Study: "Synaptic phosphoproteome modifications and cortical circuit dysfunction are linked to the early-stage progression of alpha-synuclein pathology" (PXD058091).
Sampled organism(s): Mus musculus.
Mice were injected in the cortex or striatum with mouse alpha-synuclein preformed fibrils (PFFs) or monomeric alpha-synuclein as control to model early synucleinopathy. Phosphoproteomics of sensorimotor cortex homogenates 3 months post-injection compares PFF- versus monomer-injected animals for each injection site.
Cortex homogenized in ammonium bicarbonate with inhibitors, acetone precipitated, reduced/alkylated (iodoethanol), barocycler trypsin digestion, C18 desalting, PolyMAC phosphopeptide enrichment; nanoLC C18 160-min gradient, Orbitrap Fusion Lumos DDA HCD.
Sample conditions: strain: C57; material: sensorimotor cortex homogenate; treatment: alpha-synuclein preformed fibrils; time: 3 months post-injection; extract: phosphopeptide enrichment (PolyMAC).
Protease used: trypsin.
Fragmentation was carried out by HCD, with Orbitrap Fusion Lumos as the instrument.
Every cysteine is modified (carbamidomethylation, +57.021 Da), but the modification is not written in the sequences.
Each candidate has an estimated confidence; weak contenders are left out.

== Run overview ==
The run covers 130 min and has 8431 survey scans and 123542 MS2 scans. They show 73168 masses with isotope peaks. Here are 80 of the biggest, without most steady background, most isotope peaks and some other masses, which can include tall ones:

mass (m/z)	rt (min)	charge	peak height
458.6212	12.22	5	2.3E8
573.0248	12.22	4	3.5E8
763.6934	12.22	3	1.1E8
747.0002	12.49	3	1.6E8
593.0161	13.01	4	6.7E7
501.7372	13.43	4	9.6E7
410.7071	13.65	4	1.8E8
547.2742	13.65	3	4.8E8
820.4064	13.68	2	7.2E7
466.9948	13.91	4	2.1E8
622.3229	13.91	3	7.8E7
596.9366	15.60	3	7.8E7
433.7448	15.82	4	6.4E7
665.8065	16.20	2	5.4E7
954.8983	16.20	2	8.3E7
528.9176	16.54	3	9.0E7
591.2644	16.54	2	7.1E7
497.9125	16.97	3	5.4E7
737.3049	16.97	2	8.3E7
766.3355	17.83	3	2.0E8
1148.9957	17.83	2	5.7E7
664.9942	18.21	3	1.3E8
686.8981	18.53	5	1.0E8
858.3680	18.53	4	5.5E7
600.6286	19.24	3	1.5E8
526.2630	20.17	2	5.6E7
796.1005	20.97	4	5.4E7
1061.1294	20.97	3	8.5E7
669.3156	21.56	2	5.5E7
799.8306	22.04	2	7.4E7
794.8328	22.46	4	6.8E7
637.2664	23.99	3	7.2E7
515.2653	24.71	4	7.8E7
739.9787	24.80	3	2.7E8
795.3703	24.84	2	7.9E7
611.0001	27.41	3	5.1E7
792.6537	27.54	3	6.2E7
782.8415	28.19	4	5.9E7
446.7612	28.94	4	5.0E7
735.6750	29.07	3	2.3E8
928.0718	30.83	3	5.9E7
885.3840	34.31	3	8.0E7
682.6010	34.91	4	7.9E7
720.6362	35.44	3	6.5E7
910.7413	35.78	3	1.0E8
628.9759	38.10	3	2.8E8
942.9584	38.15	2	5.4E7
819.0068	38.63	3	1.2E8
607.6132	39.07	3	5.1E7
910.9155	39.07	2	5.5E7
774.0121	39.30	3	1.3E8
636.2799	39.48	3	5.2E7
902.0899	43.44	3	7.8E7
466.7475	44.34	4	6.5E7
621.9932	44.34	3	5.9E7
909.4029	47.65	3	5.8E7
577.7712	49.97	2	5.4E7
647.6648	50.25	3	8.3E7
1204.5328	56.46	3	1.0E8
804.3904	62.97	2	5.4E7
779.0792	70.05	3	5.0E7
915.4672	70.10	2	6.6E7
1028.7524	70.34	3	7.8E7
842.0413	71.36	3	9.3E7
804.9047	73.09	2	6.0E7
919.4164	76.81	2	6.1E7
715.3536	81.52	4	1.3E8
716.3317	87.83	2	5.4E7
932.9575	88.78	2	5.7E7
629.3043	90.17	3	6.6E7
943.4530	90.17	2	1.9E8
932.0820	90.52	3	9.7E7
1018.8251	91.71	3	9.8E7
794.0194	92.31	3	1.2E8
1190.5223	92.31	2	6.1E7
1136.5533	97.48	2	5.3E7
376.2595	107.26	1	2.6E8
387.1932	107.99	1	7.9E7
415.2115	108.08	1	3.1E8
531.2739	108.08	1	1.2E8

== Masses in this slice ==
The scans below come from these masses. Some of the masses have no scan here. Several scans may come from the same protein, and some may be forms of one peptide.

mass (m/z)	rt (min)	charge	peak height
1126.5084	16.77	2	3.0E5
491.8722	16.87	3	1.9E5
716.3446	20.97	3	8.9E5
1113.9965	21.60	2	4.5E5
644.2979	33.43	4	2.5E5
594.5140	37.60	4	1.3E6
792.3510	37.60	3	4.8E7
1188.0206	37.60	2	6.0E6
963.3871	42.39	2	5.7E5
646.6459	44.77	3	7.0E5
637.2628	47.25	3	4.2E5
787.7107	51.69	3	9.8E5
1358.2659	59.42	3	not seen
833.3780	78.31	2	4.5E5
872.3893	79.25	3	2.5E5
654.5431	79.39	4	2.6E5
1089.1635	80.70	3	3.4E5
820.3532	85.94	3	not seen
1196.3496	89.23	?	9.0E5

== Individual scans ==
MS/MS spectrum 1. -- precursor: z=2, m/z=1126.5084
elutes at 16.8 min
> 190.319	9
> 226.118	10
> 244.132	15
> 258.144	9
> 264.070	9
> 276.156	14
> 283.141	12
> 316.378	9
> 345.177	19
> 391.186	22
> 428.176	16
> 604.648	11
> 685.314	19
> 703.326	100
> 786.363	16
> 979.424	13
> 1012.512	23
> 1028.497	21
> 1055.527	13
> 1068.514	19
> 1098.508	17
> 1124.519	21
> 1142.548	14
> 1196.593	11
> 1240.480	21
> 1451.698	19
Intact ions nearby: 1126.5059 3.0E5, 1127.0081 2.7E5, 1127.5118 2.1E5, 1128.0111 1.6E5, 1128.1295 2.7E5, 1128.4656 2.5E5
Candidates:
* DKTPVQSQQPSATT(+79.97)PSGADEK (highly likely, 85%)
Protein: 26S proteasome non-ATPase regulatory subunit 2 (Psmd2, Q8VDM4)
Peak labels: 276.156 (y2 +EK) | 391.186 (y3 +D) | 703.326 (y7) | 244.132 (b2 +DK) | 345.177 (b3 +T) | 1012.512 (b9) | 1196.593 (b11 +PS) | 258.144 (y2-H2O) | 685.314 (y7-H2O) | 786.363 (y8-H3PO4) | 1142.548 (y12-H3PO4) | 226.118 (b2-H2O) | 1451.698 (b14-H3PO4) | 428.176 (internal-PSGAD)

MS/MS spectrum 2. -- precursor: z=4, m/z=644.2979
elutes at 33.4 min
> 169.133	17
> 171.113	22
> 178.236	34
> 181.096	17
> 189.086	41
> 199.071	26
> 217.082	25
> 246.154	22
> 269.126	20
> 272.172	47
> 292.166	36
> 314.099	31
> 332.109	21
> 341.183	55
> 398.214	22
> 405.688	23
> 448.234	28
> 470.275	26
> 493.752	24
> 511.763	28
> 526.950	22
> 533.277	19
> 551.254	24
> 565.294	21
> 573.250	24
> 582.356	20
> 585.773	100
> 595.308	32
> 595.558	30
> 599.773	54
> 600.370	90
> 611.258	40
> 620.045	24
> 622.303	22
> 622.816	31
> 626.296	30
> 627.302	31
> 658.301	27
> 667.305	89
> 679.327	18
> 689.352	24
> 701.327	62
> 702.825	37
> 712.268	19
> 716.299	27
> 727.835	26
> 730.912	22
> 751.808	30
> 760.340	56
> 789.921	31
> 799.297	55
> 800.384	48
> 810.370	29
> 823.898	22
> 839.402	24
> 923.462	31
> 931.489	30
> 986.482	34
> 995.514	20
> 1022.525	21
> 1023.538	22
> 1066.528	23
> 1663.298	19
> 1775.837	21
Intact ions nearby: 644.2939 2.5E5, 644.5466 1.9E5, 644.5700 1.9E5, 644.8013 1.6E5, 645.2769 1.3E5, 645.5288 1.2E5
Candidates:
* AKTDHGAEIVYKS(+79.97)PVVSGDTS(+79.97)PR (more likely than not, 75%)
* AKTDHGAEIVYKS(+79.97)PVVSGDT(+79.97)SPR (less likely, 10%)
The peaks do not settle the modification site.
Protein: Microtubule-associated protein tau (Mapt, P10637)
Peak labels (best match): 272.172 (y2 +PR) | 712.268 (y6) | 799.297 (y7 +S) | 810.370 (b8) | 405.688 (b8^2) | 923.462 (b9 +I) | 1022.525 (b10 +V) | 511.763 (b10^2) | 701.327 (y7-H3PO4) | 800.384 (y8-H3PO4) | 727.835 (y13-H3PO4^2) | 789.921 (b15-H3PO4^2)

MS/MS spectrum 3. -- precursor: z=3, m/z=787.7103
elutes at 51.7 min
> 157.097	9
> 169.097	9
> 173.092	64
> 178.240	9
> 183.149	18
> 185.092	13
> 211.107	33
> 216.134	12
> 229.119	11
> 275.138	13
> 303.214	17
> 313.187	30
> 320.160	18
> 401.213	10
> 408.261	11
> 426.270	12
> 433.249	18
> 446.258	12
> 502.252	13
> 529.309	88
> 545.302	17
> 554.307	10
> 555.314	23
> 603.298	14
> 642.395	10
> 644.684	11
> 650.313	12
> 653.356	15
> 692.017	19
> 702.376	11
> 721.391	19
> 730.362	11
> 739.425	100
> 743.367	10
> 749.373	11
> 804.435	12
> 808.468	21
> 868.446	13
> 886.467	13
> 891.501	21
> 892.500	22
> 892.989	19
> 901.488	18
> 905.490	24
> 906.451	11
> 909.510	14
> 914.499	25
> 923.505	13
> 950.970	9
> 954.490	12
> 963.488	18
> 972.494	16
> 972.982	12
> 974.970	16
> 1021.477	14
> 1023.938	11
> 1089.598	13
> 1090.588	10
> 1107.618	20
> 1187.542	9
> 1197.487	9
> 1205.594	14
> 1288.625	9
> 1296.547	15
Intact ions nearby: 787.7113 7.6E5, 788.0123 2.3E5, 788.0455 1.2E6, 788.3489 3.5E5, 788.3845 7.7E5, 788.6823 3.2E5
Candidates:
* TAFPSKLETT(+79.97)PTTS(+79.97)PLPERK (highly likely, 85%)
Protein: Leucine-rich repeat-containing protein 7 (Lrrc7, Q80TE7)
Peak labels: 303.214 (y2 +RK) | 529.309 (y4 +PE) | 642.395 (y5 +L) | 906.451 (y7 +S(+79.97)P) | 1205.594 (y10 +PTT) | 603.298 (y10^2) | 1021.477 (y17^2) | 173.092 (b2 +TA) | 320.160 (b3 +F) | 313.187 (y5-NH3^2) | 808.468 (y7-H3PO4) | 909.510 (y8-H3PO4) | 1107.618 (y10-H3PO4) | 554.307 (y10-H3PO4^2) | 1288.625 (y11-H3PO4) | 972.494 (y17-H3PO4^2) | 426.270 (internal-PSKL) | 555.314 (internal-PSKLE)

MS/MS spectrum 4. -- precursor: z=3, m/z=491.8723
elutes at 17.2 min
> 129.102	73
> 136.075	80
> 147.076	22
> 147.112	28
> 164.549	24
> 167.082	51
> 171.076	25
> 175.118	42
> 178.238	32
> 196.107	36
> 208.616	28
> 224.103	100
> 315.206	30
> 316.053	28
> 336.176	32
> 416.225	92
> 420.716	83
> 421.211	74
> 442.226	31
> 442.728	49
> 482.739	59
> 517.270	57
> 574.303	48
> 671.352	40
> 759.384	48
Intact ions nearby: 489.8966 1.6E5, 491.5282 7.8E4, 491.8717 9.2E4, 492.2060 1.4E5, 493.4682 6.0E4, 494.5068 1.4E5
Candidates:
* SGYSS(+79.97)PGSPGTPGSR (about even, 50%)
* SGYSSPGS(+79.97)PGTPGSR (less likely, 20%)
* SGYS(+79.97)SPGSPGTPGSR (less likely, 15%)
* S(+79.97)GYSSPGSPGTPGSR (less likely, 5%)
The peaks do not settle the modification site.
Protein: Microtubule-associated protein tau (Mapt, P10637)
Peak labels (best match): 175.118 (y1 +R) | 416.225 (y4 +PGS) | 208.616 (y4^2) | 517.270 (y5 +T) | 671.352 (y7 +PG) | 336.176 (y7^2) | 136.075 (immonium Y)

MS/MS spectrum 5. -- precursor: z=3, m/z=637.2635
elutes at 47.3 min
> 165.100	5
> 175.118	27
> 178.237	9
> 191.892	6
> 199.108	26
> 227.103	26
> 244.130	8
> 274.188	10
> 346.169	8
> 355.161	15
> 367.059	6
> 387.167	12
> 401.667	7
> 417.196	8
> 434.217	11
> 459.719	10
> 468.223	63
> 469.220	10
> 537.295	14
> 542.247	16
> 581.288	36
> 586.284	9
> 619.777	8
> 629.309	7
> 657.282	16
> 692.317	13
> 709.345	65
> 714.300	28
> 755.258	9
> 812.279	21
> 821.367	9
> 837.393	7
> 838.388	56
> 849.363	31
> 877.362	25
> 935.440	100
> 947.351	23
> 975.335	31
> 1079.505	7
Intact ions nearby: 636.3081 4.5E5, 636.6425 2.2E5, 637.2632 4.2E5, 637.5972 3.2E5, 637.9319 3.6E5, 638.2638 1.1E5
Candidates:
* GQRS(+79.97)MDGYPEQFCVR (almost certain, 99%)
Protein: Leucine-rich repeat-containing protein 7 (Lrrc7, Q80TE7)
Peak labels: 175.118 (y1 +R) | 274.188 (y2 +V) | 434.217 (y3 +C) | 581.288 (y4 +F) | 709.345 (y5 +Q) | 838.388 (y6 +E) | 935.440 (y7 +P) | 468.223 (y7^2) | 755.258 (b6) | 812.279 (b7 +G) | 975.335 (b8 +Y) | 417.196 (y3-NH3) | 692.317 (y5-NH3) | 821.367 (y6-NH3) | 459.719 (y7-NH3^2) | 542.247 (b5-H3PO4) | 657.282 (b6-H3PO4) | 714.300 (b7-H3PO4) | 877.362 (b8-H3PO4) | 947.351 (a8) | 199.108 (internal-PE-CO) | 227.103 (internal-PE) | 355.161 (internal-PEQ)

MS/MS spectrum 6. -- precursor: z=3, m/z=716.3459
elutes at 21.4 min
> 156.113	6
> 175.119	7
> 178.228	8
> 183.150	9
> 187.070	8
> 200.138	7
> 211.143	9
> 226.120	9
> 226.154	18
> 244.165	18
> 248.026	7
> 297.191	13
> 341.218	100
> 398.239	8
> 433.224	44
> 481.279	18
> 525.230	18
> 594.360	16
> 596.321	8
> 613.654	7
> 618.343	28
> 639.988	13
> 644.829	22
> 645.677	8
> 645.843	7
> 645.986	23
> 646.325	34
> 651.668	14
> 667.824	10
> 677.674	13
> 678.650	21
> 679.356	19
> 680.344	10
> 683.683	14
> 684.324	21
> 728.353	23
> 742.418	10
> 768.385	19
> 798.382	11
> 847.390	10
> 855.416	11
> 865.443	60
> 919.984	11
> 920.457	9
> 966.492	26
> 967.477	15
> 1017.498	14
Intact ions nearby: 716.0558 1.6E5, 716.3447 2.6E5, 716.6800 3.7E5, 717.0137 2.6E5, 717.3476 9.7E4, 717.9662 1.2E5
Candidates:
* IPAKTT(+79.97)PS(+79.97)PKTPPGSGEPPK (more likely than not, 70%)
* IPAKT(+79.97)TPS(+79.97)PKTPPGSGEPPK (less likely, 20%)
The peaks do not settle the modification site.
Protein: Microtubule-associated protein tau (Mapt, P10637)
Peak labels (best match): 244.165 (y2 +PK) | 341.218 (y3 +P) | 768.385 (y8) | 865.443 (y9 +P) | 433.224 (y9^2) | 966.492 (y10 +T) | 596.321 (y12^2 +PK) | 728.353 (y14^2 +PS(+79.97)) | 678.650 (y19^3) | 211.143 (b2 +IP) | 226.154 (y2-H2O) | 679.356 (y14-H3PO4^2) | 594.360 (b6-H3PO4) | 183.150 (a2) | 683.683 (prec-H3PO4^3) | 187.070 (internal-GE) | 200.138 (internal-AK) | 297.191 (internal-PAK) | 398.239 (internal-PAKT) | 525.230 (internal-PPGSGE)

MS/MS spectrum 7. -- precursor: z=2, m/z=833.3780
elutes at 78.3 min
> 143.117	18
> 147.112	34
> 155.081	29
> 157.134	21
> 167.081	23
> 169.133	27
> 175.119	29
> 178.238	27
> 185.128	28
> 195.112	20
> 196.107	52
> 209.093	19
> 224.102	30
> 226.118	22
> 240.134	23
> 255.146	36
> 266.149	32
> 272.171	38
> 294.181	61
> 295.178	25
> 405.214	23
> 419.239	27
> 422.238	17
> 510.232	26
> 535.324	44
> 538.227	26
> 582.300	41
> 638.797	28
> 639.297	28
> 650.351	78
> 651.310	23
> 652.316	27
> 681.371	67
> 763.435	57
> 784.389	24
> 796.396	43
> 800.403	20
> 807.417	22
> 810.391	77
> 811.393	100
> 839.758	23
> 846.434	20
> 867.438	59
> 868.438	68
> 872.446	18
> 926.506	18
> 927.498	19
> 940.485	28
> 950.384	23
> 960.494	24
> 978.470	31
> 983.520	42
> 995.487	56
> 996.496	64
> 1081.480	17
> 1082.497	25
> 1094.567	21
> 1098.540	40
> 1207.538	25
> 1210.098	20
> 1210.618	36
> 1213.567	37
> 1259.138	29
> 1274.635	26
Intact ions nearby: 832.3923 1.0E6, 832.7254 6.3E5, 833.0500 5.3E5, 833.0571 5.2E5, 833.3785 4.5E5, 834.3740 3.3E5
Candidates:
* LAS(+79.97)TDDGYIDLQFK (highly likely, 85%)
* LAST(+79.97)DDGYIDLQFK (less likely, 10%)
The peaks do not settle the modification site.
Protein: Transmembrane protein 230 (Tmem230, Q8CIB6)
Peak labels (best match): 147.112 (y1 +K) | 294.181 (y2 +F) | 422.238 (y3 +Q) | 535.324 (y4 +L) | 650.351 (y5 +D) | 763.435 (y6 +I) | 926.506 (y7 +Y) | 983.520 (y8 +G) | 1098.540 (y9 +D) | 1213.567 (y10 +D) | 185.128 (b2 +LA) | 405.214 (y3-NH3) | 157.134 (a2) | 784.389 (prec-H3PO4^2)

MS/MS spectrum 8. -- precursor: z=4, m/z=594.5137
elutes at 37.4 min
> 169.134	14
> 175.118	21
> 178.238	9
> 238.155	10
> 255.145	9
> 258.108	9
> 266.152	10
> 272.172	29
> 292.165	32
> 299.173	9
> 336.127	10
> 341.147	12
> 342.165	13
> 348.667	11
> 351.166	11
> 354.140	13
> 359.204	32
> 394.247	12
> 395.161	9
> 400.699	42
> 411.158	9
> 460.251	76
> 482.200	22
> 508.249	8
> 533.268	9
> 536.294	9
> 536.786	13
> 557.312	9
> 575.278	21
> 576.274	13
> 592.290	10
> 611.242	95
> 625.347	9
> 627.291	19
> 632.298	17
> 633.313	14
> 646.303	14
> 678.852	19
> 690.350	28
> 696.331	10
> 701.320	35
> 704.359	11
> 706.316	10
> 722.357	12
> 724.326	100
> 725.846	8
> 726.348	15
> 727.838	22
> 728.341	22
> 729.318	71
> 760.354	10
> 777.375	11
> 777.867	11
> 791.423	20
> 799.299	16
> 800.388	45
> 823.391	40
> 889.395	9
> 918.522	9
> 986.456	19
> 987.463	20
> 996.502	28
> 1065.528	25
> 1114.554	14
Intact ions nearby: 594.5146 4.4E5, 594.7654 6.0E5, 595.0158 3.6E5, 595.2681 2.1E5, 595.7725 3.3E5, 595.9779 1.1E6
Candidates:
* TDHGAEIVYKS(+79.97)PVVS(+79.97)GDTSPR (almost certain, 99%)
Protein: Microtubule-associated protein tau (Mapt, P10637)
Peak labels: 175.118 (y1 +R) | 272.172 (y2 +P) | 359.204 (y3 +S) | 460.251 (y4 +T) | 575.278 (y5 +D) | 632.298 (y6 +G) | 799.299 (y7 +S(+79.97)) | 354.140 (b3 +TDH) | 411.158 (b4 +G) | 482.200 (b5 +A) | 611.242 (b6 +E) | 724.326 (b7 +I) | 823.391 (b8 +V) | 986.456 (b9 +Y) | 1114.554 (b10 +K) | 255.145 (y2-NH3) | 701.320 (y7-H3PO4) | 351.166 (y7-H3PO4^2) | 800.388 (y8-H3PO4) | 400.699 (y8-H3PO4^2) | 996.502 (y10-H3PO4) | 646.303 (y12-H3PO4^2) | 727.838 (y13-H3PO4^2) | 777.375 (y14-H3PO4^2) | 336.127 (b3-H2O) | 706.316 (b7-H2O) | 592.290 (b11-H3PO4^2) | 690.350 (b13-H3PO4^2) | 696.331 (a7) | 258.108 (internal-GAE) | 292.165 (internal-YK) | 728.341 (y13-H3PO4^2 M+1) | 987.463 (b9 M+1)

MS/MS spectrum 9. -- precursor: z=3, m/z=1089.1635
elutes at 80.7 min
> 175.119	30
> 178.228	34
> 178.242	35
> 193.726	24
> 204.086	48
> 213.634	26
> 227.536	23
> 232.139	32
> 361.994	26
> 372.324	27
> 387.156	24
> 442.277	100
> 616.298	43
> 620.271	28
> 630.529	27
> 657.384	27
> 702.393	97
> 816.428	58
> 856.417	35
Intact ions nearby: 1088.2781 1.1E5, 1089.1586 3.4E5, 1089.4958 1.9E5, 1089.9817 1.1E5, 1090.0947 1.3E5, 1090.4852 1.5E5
Candidates:
* TPSQQSNILDNGQEDVS(+79.97)PSGQWNPYPLGR picked at isotope +1 (about even, 40%)
* TPSQQSNILDN(+0.98)GQEDVS(+79.97)PSGQWNPYPLGR (less likely, 10%)
* TPSQQSNILDNGQEDVSPS(+79.97)GQWNPYPLGR picked at isotope +1 (less likely, 5%)
Protein: Leucine-rich repeat-containing protein 7 (Lrrc7, Q80TE7), if the peptide is right
Peak labels (best match): 175.119 (y1 +R) | 232.139 (y2 +G) | 442.277 (y4 +PL) | 702.393 (y6 +PY) | 816.428 (y7 +N) | 856.417 (b8)

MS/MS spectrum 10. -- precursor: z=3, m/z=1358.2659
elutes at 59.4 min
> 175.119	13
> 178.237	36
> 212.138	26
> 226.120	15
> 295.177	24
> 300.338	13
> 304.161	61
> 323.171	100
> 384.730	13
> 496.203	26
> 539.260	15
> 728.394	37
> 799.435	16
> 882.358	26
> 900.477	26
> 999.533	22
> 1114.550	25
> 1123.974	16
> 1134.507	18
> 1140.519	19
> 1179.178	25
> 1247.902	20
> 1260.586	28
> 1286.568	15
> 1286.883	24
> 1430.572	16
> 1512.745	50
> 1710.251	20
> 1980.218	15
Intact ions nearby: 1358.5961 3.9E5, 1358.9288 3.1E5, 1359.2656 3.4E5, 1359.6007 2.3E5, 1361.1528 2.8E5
Candidates:
* ES(+79.97)PPQPPADDGAEEPGSETSDAKSTPTAEDVTAPLVDER (less likely, 20%)
* ESPPQPPADDGAEEPGSETSDAKST(+79.97)PTAEDVTAPLVDER (less likely, 15%)
* ESPPQPPADDGAEEPGSETS(+79.97)DAKSTPTAEDVTAPLVDER (less likely, 5%)
* ESPPQPPADDGAEEPGS(+79.97)ETSDAKSTPTAEDVTAPLVDER (less likely, 5%)
The peaks do not settle the modification site.
Protein: Microtubule-associated protein tau (Mapt, P10637), if the peptide is right
Peak labels (best match): 175.119 (y1 +R) | 304.161 (y2 +E) | 728.394 (y6) | 799.435 (y7 +A) | 900.477 (y8 +T) | 1512.745 (y14) | 323.171 (internal-PPQ) | 496.203 (internal-PPADD)

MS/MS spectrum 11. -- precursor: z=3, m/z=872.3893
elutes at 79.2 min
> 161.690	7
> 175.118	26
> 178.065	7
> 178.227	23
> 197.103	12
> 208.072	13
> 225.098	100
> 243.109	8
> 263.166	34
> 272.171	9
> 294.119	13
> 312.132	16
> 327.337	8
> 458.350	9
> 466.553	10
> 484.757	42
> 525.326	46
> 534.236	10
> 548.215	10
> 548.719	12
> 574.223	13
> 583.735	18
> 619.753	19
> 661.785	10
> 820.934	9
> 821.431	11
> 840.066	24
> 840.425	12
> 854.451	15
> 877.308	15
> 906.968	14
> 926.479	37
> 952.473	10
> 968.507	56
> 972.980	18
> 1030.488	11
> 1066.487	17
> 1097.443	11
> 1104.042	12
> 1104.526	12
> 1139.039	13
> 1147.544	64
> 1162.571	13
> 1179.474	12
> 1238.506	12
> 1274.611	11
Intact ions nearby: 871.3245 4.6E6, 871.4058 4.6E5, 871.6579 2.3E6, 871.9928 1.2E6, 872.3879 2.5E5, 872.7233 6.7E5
Candidates:
* SHSFDMGDFAAAAAAVPGGYS(+79.97)PPRR (highly likely, 90%)
Protein: Leucine-rich repeat and fibronectin type-III domain-containing protein 2 (Lrfn2, Q80TG9)
Peak labels: 175.118 (y1 +R) | 525.326 (y4 +PPR) | 263.166 (y4^2) | 1066.487 (y9) | 225.098 (b2 +SH) | 312.132 (b3 +S) | 574.223 (b5 +FD) | 877.308 (b8 +MGD) | 548.215 (b10^2 +FA) | 583.735 (b11^2 +A) | 968.507 (y9-H3PO4) | 484.757 (y9-H3PO4^2) | 1147.544 (y10-H2O) | 820.934 (y17-H3PO4^2) | 906.968 (y19-H3PO4^2) | 294.119 (b3-H2O) | 197.103 (a2) | 548.719 (b10^2 M+1) | 821.431 (y17-H3PO4^2 M+1)

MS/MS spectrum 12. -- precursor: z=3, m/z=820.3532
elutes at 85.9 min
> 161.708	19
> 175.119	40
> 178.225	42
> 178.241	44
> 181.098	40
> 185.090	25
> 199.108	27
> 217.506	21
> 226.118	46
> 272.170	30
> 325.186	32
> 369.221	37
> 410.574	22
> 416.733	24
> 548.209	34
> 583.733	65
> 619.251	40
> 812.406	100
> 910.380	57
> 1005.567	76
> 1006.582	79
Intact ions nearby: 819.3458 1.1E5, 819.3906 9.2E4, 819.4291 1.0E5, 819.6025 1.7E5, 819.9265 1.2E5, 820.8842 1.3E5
Against scan 11, the neutral mass is about 156.11 Da lighter. Recurring here: that scan's b10^2, b11^2 and y1. Moved by the same mass: that scan's y4 to 369.221 (y3 here), y9 to 910.380 (y8 here).
Candidates:
* SHSFDMGDFAAAAAAVPGGYS(+79.97)PPR (highly likely, 90%)
Protein: Leucine-rich repeat and fibronectin type-III domain-containing protein 2 (Lrfn2, Q80TG9)
Peak labels: 175.119 (y1 +R) | 272.170 (y2 +P) | 369.221 (y3 +P) | 910.380 (y8) | 548.209 (b10^2) | 583.733 (b11^2 +A) | 619.251 (b12^2 +A) | 812.406 (y8-H3PO4) | 325.186 (internal-AVPG)

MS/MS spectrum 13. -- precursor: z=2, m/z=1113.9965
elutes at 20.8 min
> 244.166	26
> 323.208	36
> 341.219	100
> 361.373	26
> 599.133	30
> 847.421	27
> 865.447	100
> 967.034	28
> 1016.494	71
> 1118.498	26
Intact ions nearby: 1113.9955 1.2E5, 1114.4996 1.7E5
Candidates:
* IPAKT(+79.97)TPS(+79.97)PKT(+79.97)PPGSGEPPK (less likely, 20%)
* IPAKT(+79.97)T(+79.97)PSPKT(+79.97)PPGSGEPPK (less likely, 10%)
* IPAKTT(+79.97)PS(+79.97)PKT(+79.97)PPGSGEPPK (less likely, 10%)
* IPAKT(+79.97)T(+79.97)PS(+79.97)PKTPPGSGEPPK (less likely, 10%)
The peaks do not settle the modification site.
Protein: Microtubule-associated protein tau (Mapt, P10637), if the peptide is right
Peak labels (best match): 244.166 (y2 +PK) | 341.219 (y3 +P) | 865.447 (y9) | 323.208 (y3-H2O) | 847.421 (y9-H2O)

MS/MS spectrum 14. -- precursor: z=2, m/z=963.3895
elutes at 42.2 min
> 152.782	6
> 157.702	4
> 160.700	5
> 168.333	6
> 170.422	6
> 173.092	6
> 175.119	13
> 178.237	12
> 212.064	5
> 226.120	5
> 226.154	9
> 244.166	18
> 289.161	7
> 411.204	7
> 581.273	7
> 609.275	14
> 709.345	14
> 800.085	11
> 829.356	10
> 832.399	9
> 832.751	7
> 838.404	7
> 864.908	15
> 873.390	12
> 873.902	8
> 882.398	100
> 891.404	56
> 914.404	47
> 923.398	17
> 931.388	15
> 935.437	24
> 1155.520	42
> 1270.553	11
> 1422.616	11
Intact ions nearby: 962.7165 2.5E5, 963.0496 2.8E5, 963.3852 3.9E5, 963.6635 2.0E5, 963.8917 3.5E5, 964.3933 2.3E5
Compared with scan 5, the neutral mass is about 16.00 Da heavier. The peaks in common include scan 5's y1, y5 and y7.
Candidates:
* GQRS(+79.97)M(+15.99)DGYPEQFCVR (almost certain, 99%)
Protein: Leucine-rich repeat-containing protein 7 (Lrrc7, Q80TE7)
Peak labels: 175.119 (y1 +R) | 709.345 (y5) | 935.437 (y7 +PE) | 1155.520 (y9 +GY) | 1270.553 (y10 +D) | 411.204 (b4-H3PO4) | 914.404 (prec-H3PO4^2) | 931.388 (prec-CH4SO^2)

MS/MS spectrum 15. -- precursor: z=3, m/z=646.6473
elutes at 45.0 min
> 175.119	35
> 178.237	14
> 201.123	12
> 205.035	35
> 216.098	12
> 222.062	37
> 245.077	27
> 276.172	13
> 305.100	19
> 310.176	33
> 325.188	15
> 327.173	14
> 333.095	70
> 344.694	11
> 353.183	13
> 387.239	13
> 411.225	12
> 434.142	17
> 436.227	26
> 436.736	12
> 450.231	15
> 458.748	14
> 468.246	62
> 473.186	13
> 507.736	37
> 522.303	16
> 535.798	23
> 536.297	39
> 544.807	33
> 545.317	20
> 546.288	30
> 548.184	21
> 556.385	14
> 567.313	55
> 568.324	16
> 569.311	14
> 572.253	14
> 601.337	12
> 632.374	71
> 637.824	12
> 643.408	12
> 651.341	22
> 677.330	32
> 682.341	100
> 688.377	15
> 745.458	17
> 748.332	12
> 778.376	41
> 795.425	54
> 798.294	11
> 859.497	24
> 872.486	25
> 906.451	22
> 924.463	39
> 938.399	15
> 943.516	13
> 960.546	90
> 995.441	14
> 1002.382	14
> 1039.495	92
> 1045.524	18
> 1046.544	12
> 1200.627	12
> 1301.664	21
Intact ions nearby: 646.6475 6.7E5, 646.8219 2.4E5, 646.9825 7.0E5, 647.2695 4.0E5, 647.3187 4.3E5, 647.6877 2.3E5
Candidates:
* FKKS(+79.97)QSIDEIDVGTYK (about even, 55%)
* FKKSQS(+79.97)IDEIDVGTYK (about even, 45%)
The peaks do not settle the modification site.
Protein: Leucine-rich repeat-containing protein 7 (Lrrc7, Q80TE7)
Peak labels (best match): 310.176 (y2 +YK) | 411.225 (y3 +T) | 468.246 (y4 +G) | 567.313 (y5 +V) | 682.341 (y6 +D) | 795.425 (y7 +I) | 924.463 (y8 +E) | 1039.495 (y9 +D) | 276.172 (b2 +FK) | 507.736 (b8^2) | 572.253 (b9^2 +E) | 906.451 (y8-H2O) | 387.239 (b3-NH3) | 688.377 (b6-H3PO4) | 344.694 (b6-H3PO4^2) | 458.748 (b8-H3PO4^2) | 1045.524 (b9-H3PO4) | 473.186 (internal-DEID)

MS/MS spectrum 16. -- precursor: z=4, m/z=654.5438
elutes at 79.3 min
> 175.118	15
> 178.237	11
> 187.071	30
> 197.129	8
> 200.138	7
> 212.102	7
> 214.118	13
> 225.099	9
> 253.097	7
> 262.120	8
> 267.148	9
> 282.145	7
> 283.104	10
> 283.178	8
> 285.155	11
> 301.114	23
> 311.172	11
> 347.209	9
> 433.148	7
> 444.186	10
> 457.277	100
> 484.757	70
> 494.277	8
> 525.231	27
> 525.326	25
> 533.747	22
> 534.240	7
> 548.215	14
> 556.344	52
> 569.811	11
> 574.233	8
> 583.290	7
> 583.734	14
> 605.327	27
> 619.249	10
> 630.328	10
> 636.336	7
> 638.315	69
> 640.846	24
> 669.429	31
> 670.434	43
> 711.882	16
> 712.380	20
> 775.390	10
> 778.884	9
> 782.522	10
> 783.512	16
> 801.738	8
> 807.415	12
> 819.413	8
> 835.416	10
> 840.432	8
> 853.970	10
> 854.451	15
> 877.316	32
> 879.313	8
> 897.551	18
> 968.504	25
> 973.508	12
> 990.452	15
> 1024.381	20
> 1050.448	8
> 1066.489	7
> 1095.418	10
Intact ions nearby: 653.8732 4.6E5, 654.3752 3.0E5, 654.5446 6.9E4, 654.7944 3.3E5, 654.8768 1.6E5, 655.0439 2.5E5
The same neutral mass as scan 11, at another charge and at about the same time. Shared peaks include scan 11's b2, b5, b8, b10^2, b11^2, y1, y4 and y9.
Candidates:
* SHSFDMGDFAAAAAAVPGGYS(+79.97)PPRR (almost certain, 99%)
Protein: Leucine-rich repeat and fibronectin type-III domain-containing protein 2 (Lrfn2, Q80TG9)
Peak labels: 175.118 (y1 +R) | 525.326 (y4 +PPR) | 1066.489 (y9) | 533.747 (y9^2) | 583.290 (y10^2 +V) | 225.099 (b2 +SH) | 574.233 (b5 +SFD) | 877.316 (b8 +MGD) | 1024.381 (b9 +F) | 1095.418 (b10 +A) | 548.215 (b10^2) | 583.734 (b11^2 +A) | 619.249 (b12^2 +A) | 968.504 (y9-H3PO4) | 484.757 (y9-H3PO4^2) | 525.231 (y9-NH3^2) | 569.811 (y11-H3PO4^2) | 605.327 (y12-H3PO4^2) | 640.846 (y13-H3PO4^2) | 711.882 (y15-H3PO4^2) | 212.102 (internal-PGG) | 214.118 (internal-AAA) | 285.155 (internal-AAAA) | 311.172 (internal-VPGG) | 712.380 (y15-H3PO4^2 M+1)

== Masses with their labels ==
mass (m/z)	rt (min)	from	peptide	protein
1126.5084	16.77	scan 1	DKTPVQSQQPSATT(+79.97)PSGADEK	Psmd2
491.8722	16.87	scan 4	SGYSS(+79.97)PGSPGTPGSR (site uncertain)	Mapt
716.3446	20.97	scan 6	IPAKTT(+79.97)PS(+79.97)PKTPPGSGEPPK (site uncertain)	Mapt
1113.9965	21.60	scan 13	IPAKT(+79.97)TPS(+79.97)PKT(+79.97)PPGSGEPPK (only a guess)	Mapt, if the peptide is right
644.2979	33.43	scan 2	AKTDHGAEIVYKS(+79.97)PVVSGDTS(+79.97)PR (site uncertain)	Mapt
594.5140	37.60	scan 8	TDHGAEIVYKS(+79.97)PVVS(+79.97)GDTSPR	Mapt
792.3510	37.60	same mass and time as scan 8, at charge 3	TDHGAEIVYKS(+79.97)PVVS(+79.97)GDTSPR	Mapt
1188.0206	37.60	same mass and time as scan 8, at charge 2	TDHGAEIVYKS(+79.97)PVVS(+79.97)GDTSPR	Mapt
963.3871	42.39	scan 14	GQRS(+79.97)M(+15.99)DGYPEQFCVR	Lrrc7
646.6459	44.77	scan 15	FKKS(+79.97)QSIDEIDVGTYK (site uncertain)	Lrrc7
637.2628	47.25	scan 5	GQRS(+79.97)MDGYPEQFCVR	Lrrc7
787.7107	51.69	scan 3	TAFPSKLETT(+79.97)PTTS(+79.97)PLPERK	Lrrc7
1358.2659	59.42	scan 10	ES(+79.97)PPQPPADDGAEEPGSETSDAKSTPTAEDVTAPLVDER (only a guess)	Mapt, if the peptide is right
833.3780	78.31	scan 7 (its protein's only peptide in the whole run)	LAS(+79.97)TDDGYIDLQFK (site uncertain)	Tmem230 (rests on one peptide)
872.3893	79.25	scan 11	SHSFDMGDFAAAAAAVPGGYS(+79.97)PPRR	Lrfn2
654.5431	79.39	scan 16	SHSFDMGDFAAAAAAVPGGYS(+79.97)PPRR	Lrfn2
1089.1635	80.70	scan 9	TPSQQSNILDNGQEDVS(+79.97)PSGQWNPYPLGR picked at isotope +1 (only a guess)	Lrrc7, if the peptide is right
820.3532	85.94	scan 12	SHSFDMGDFAAAAAAVPGGYS(+79.97)PPR	Lrfn2
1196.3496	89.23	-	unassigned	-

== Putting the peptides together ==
- Scans 2, 4, 6 and 8: 4 peptides of Microtubule-associated protein tau (Mapt, P10637). These scans cover residues 463-482, 487-501 and 676-698 of its 733 residues. Scans 10 and 13 may belong here too.
- Scans 3, 5, 14 and 15: 3 peptides of Leucine-rich repeat-containing protein 7 (Lrrc7, Q80TE7). These scans cover residues 856-875, 944-959 and 1389-1403 of its 1490 residues. Scan 9 may belong here too.
- Scans 11, 12 and 16: 2 peptides of Leucine-rich repeat and fibronectin type-III domain-containing protein 2 (Lrfn2, Q80TG9). These scans cover residues 722-746 of its 788 residues.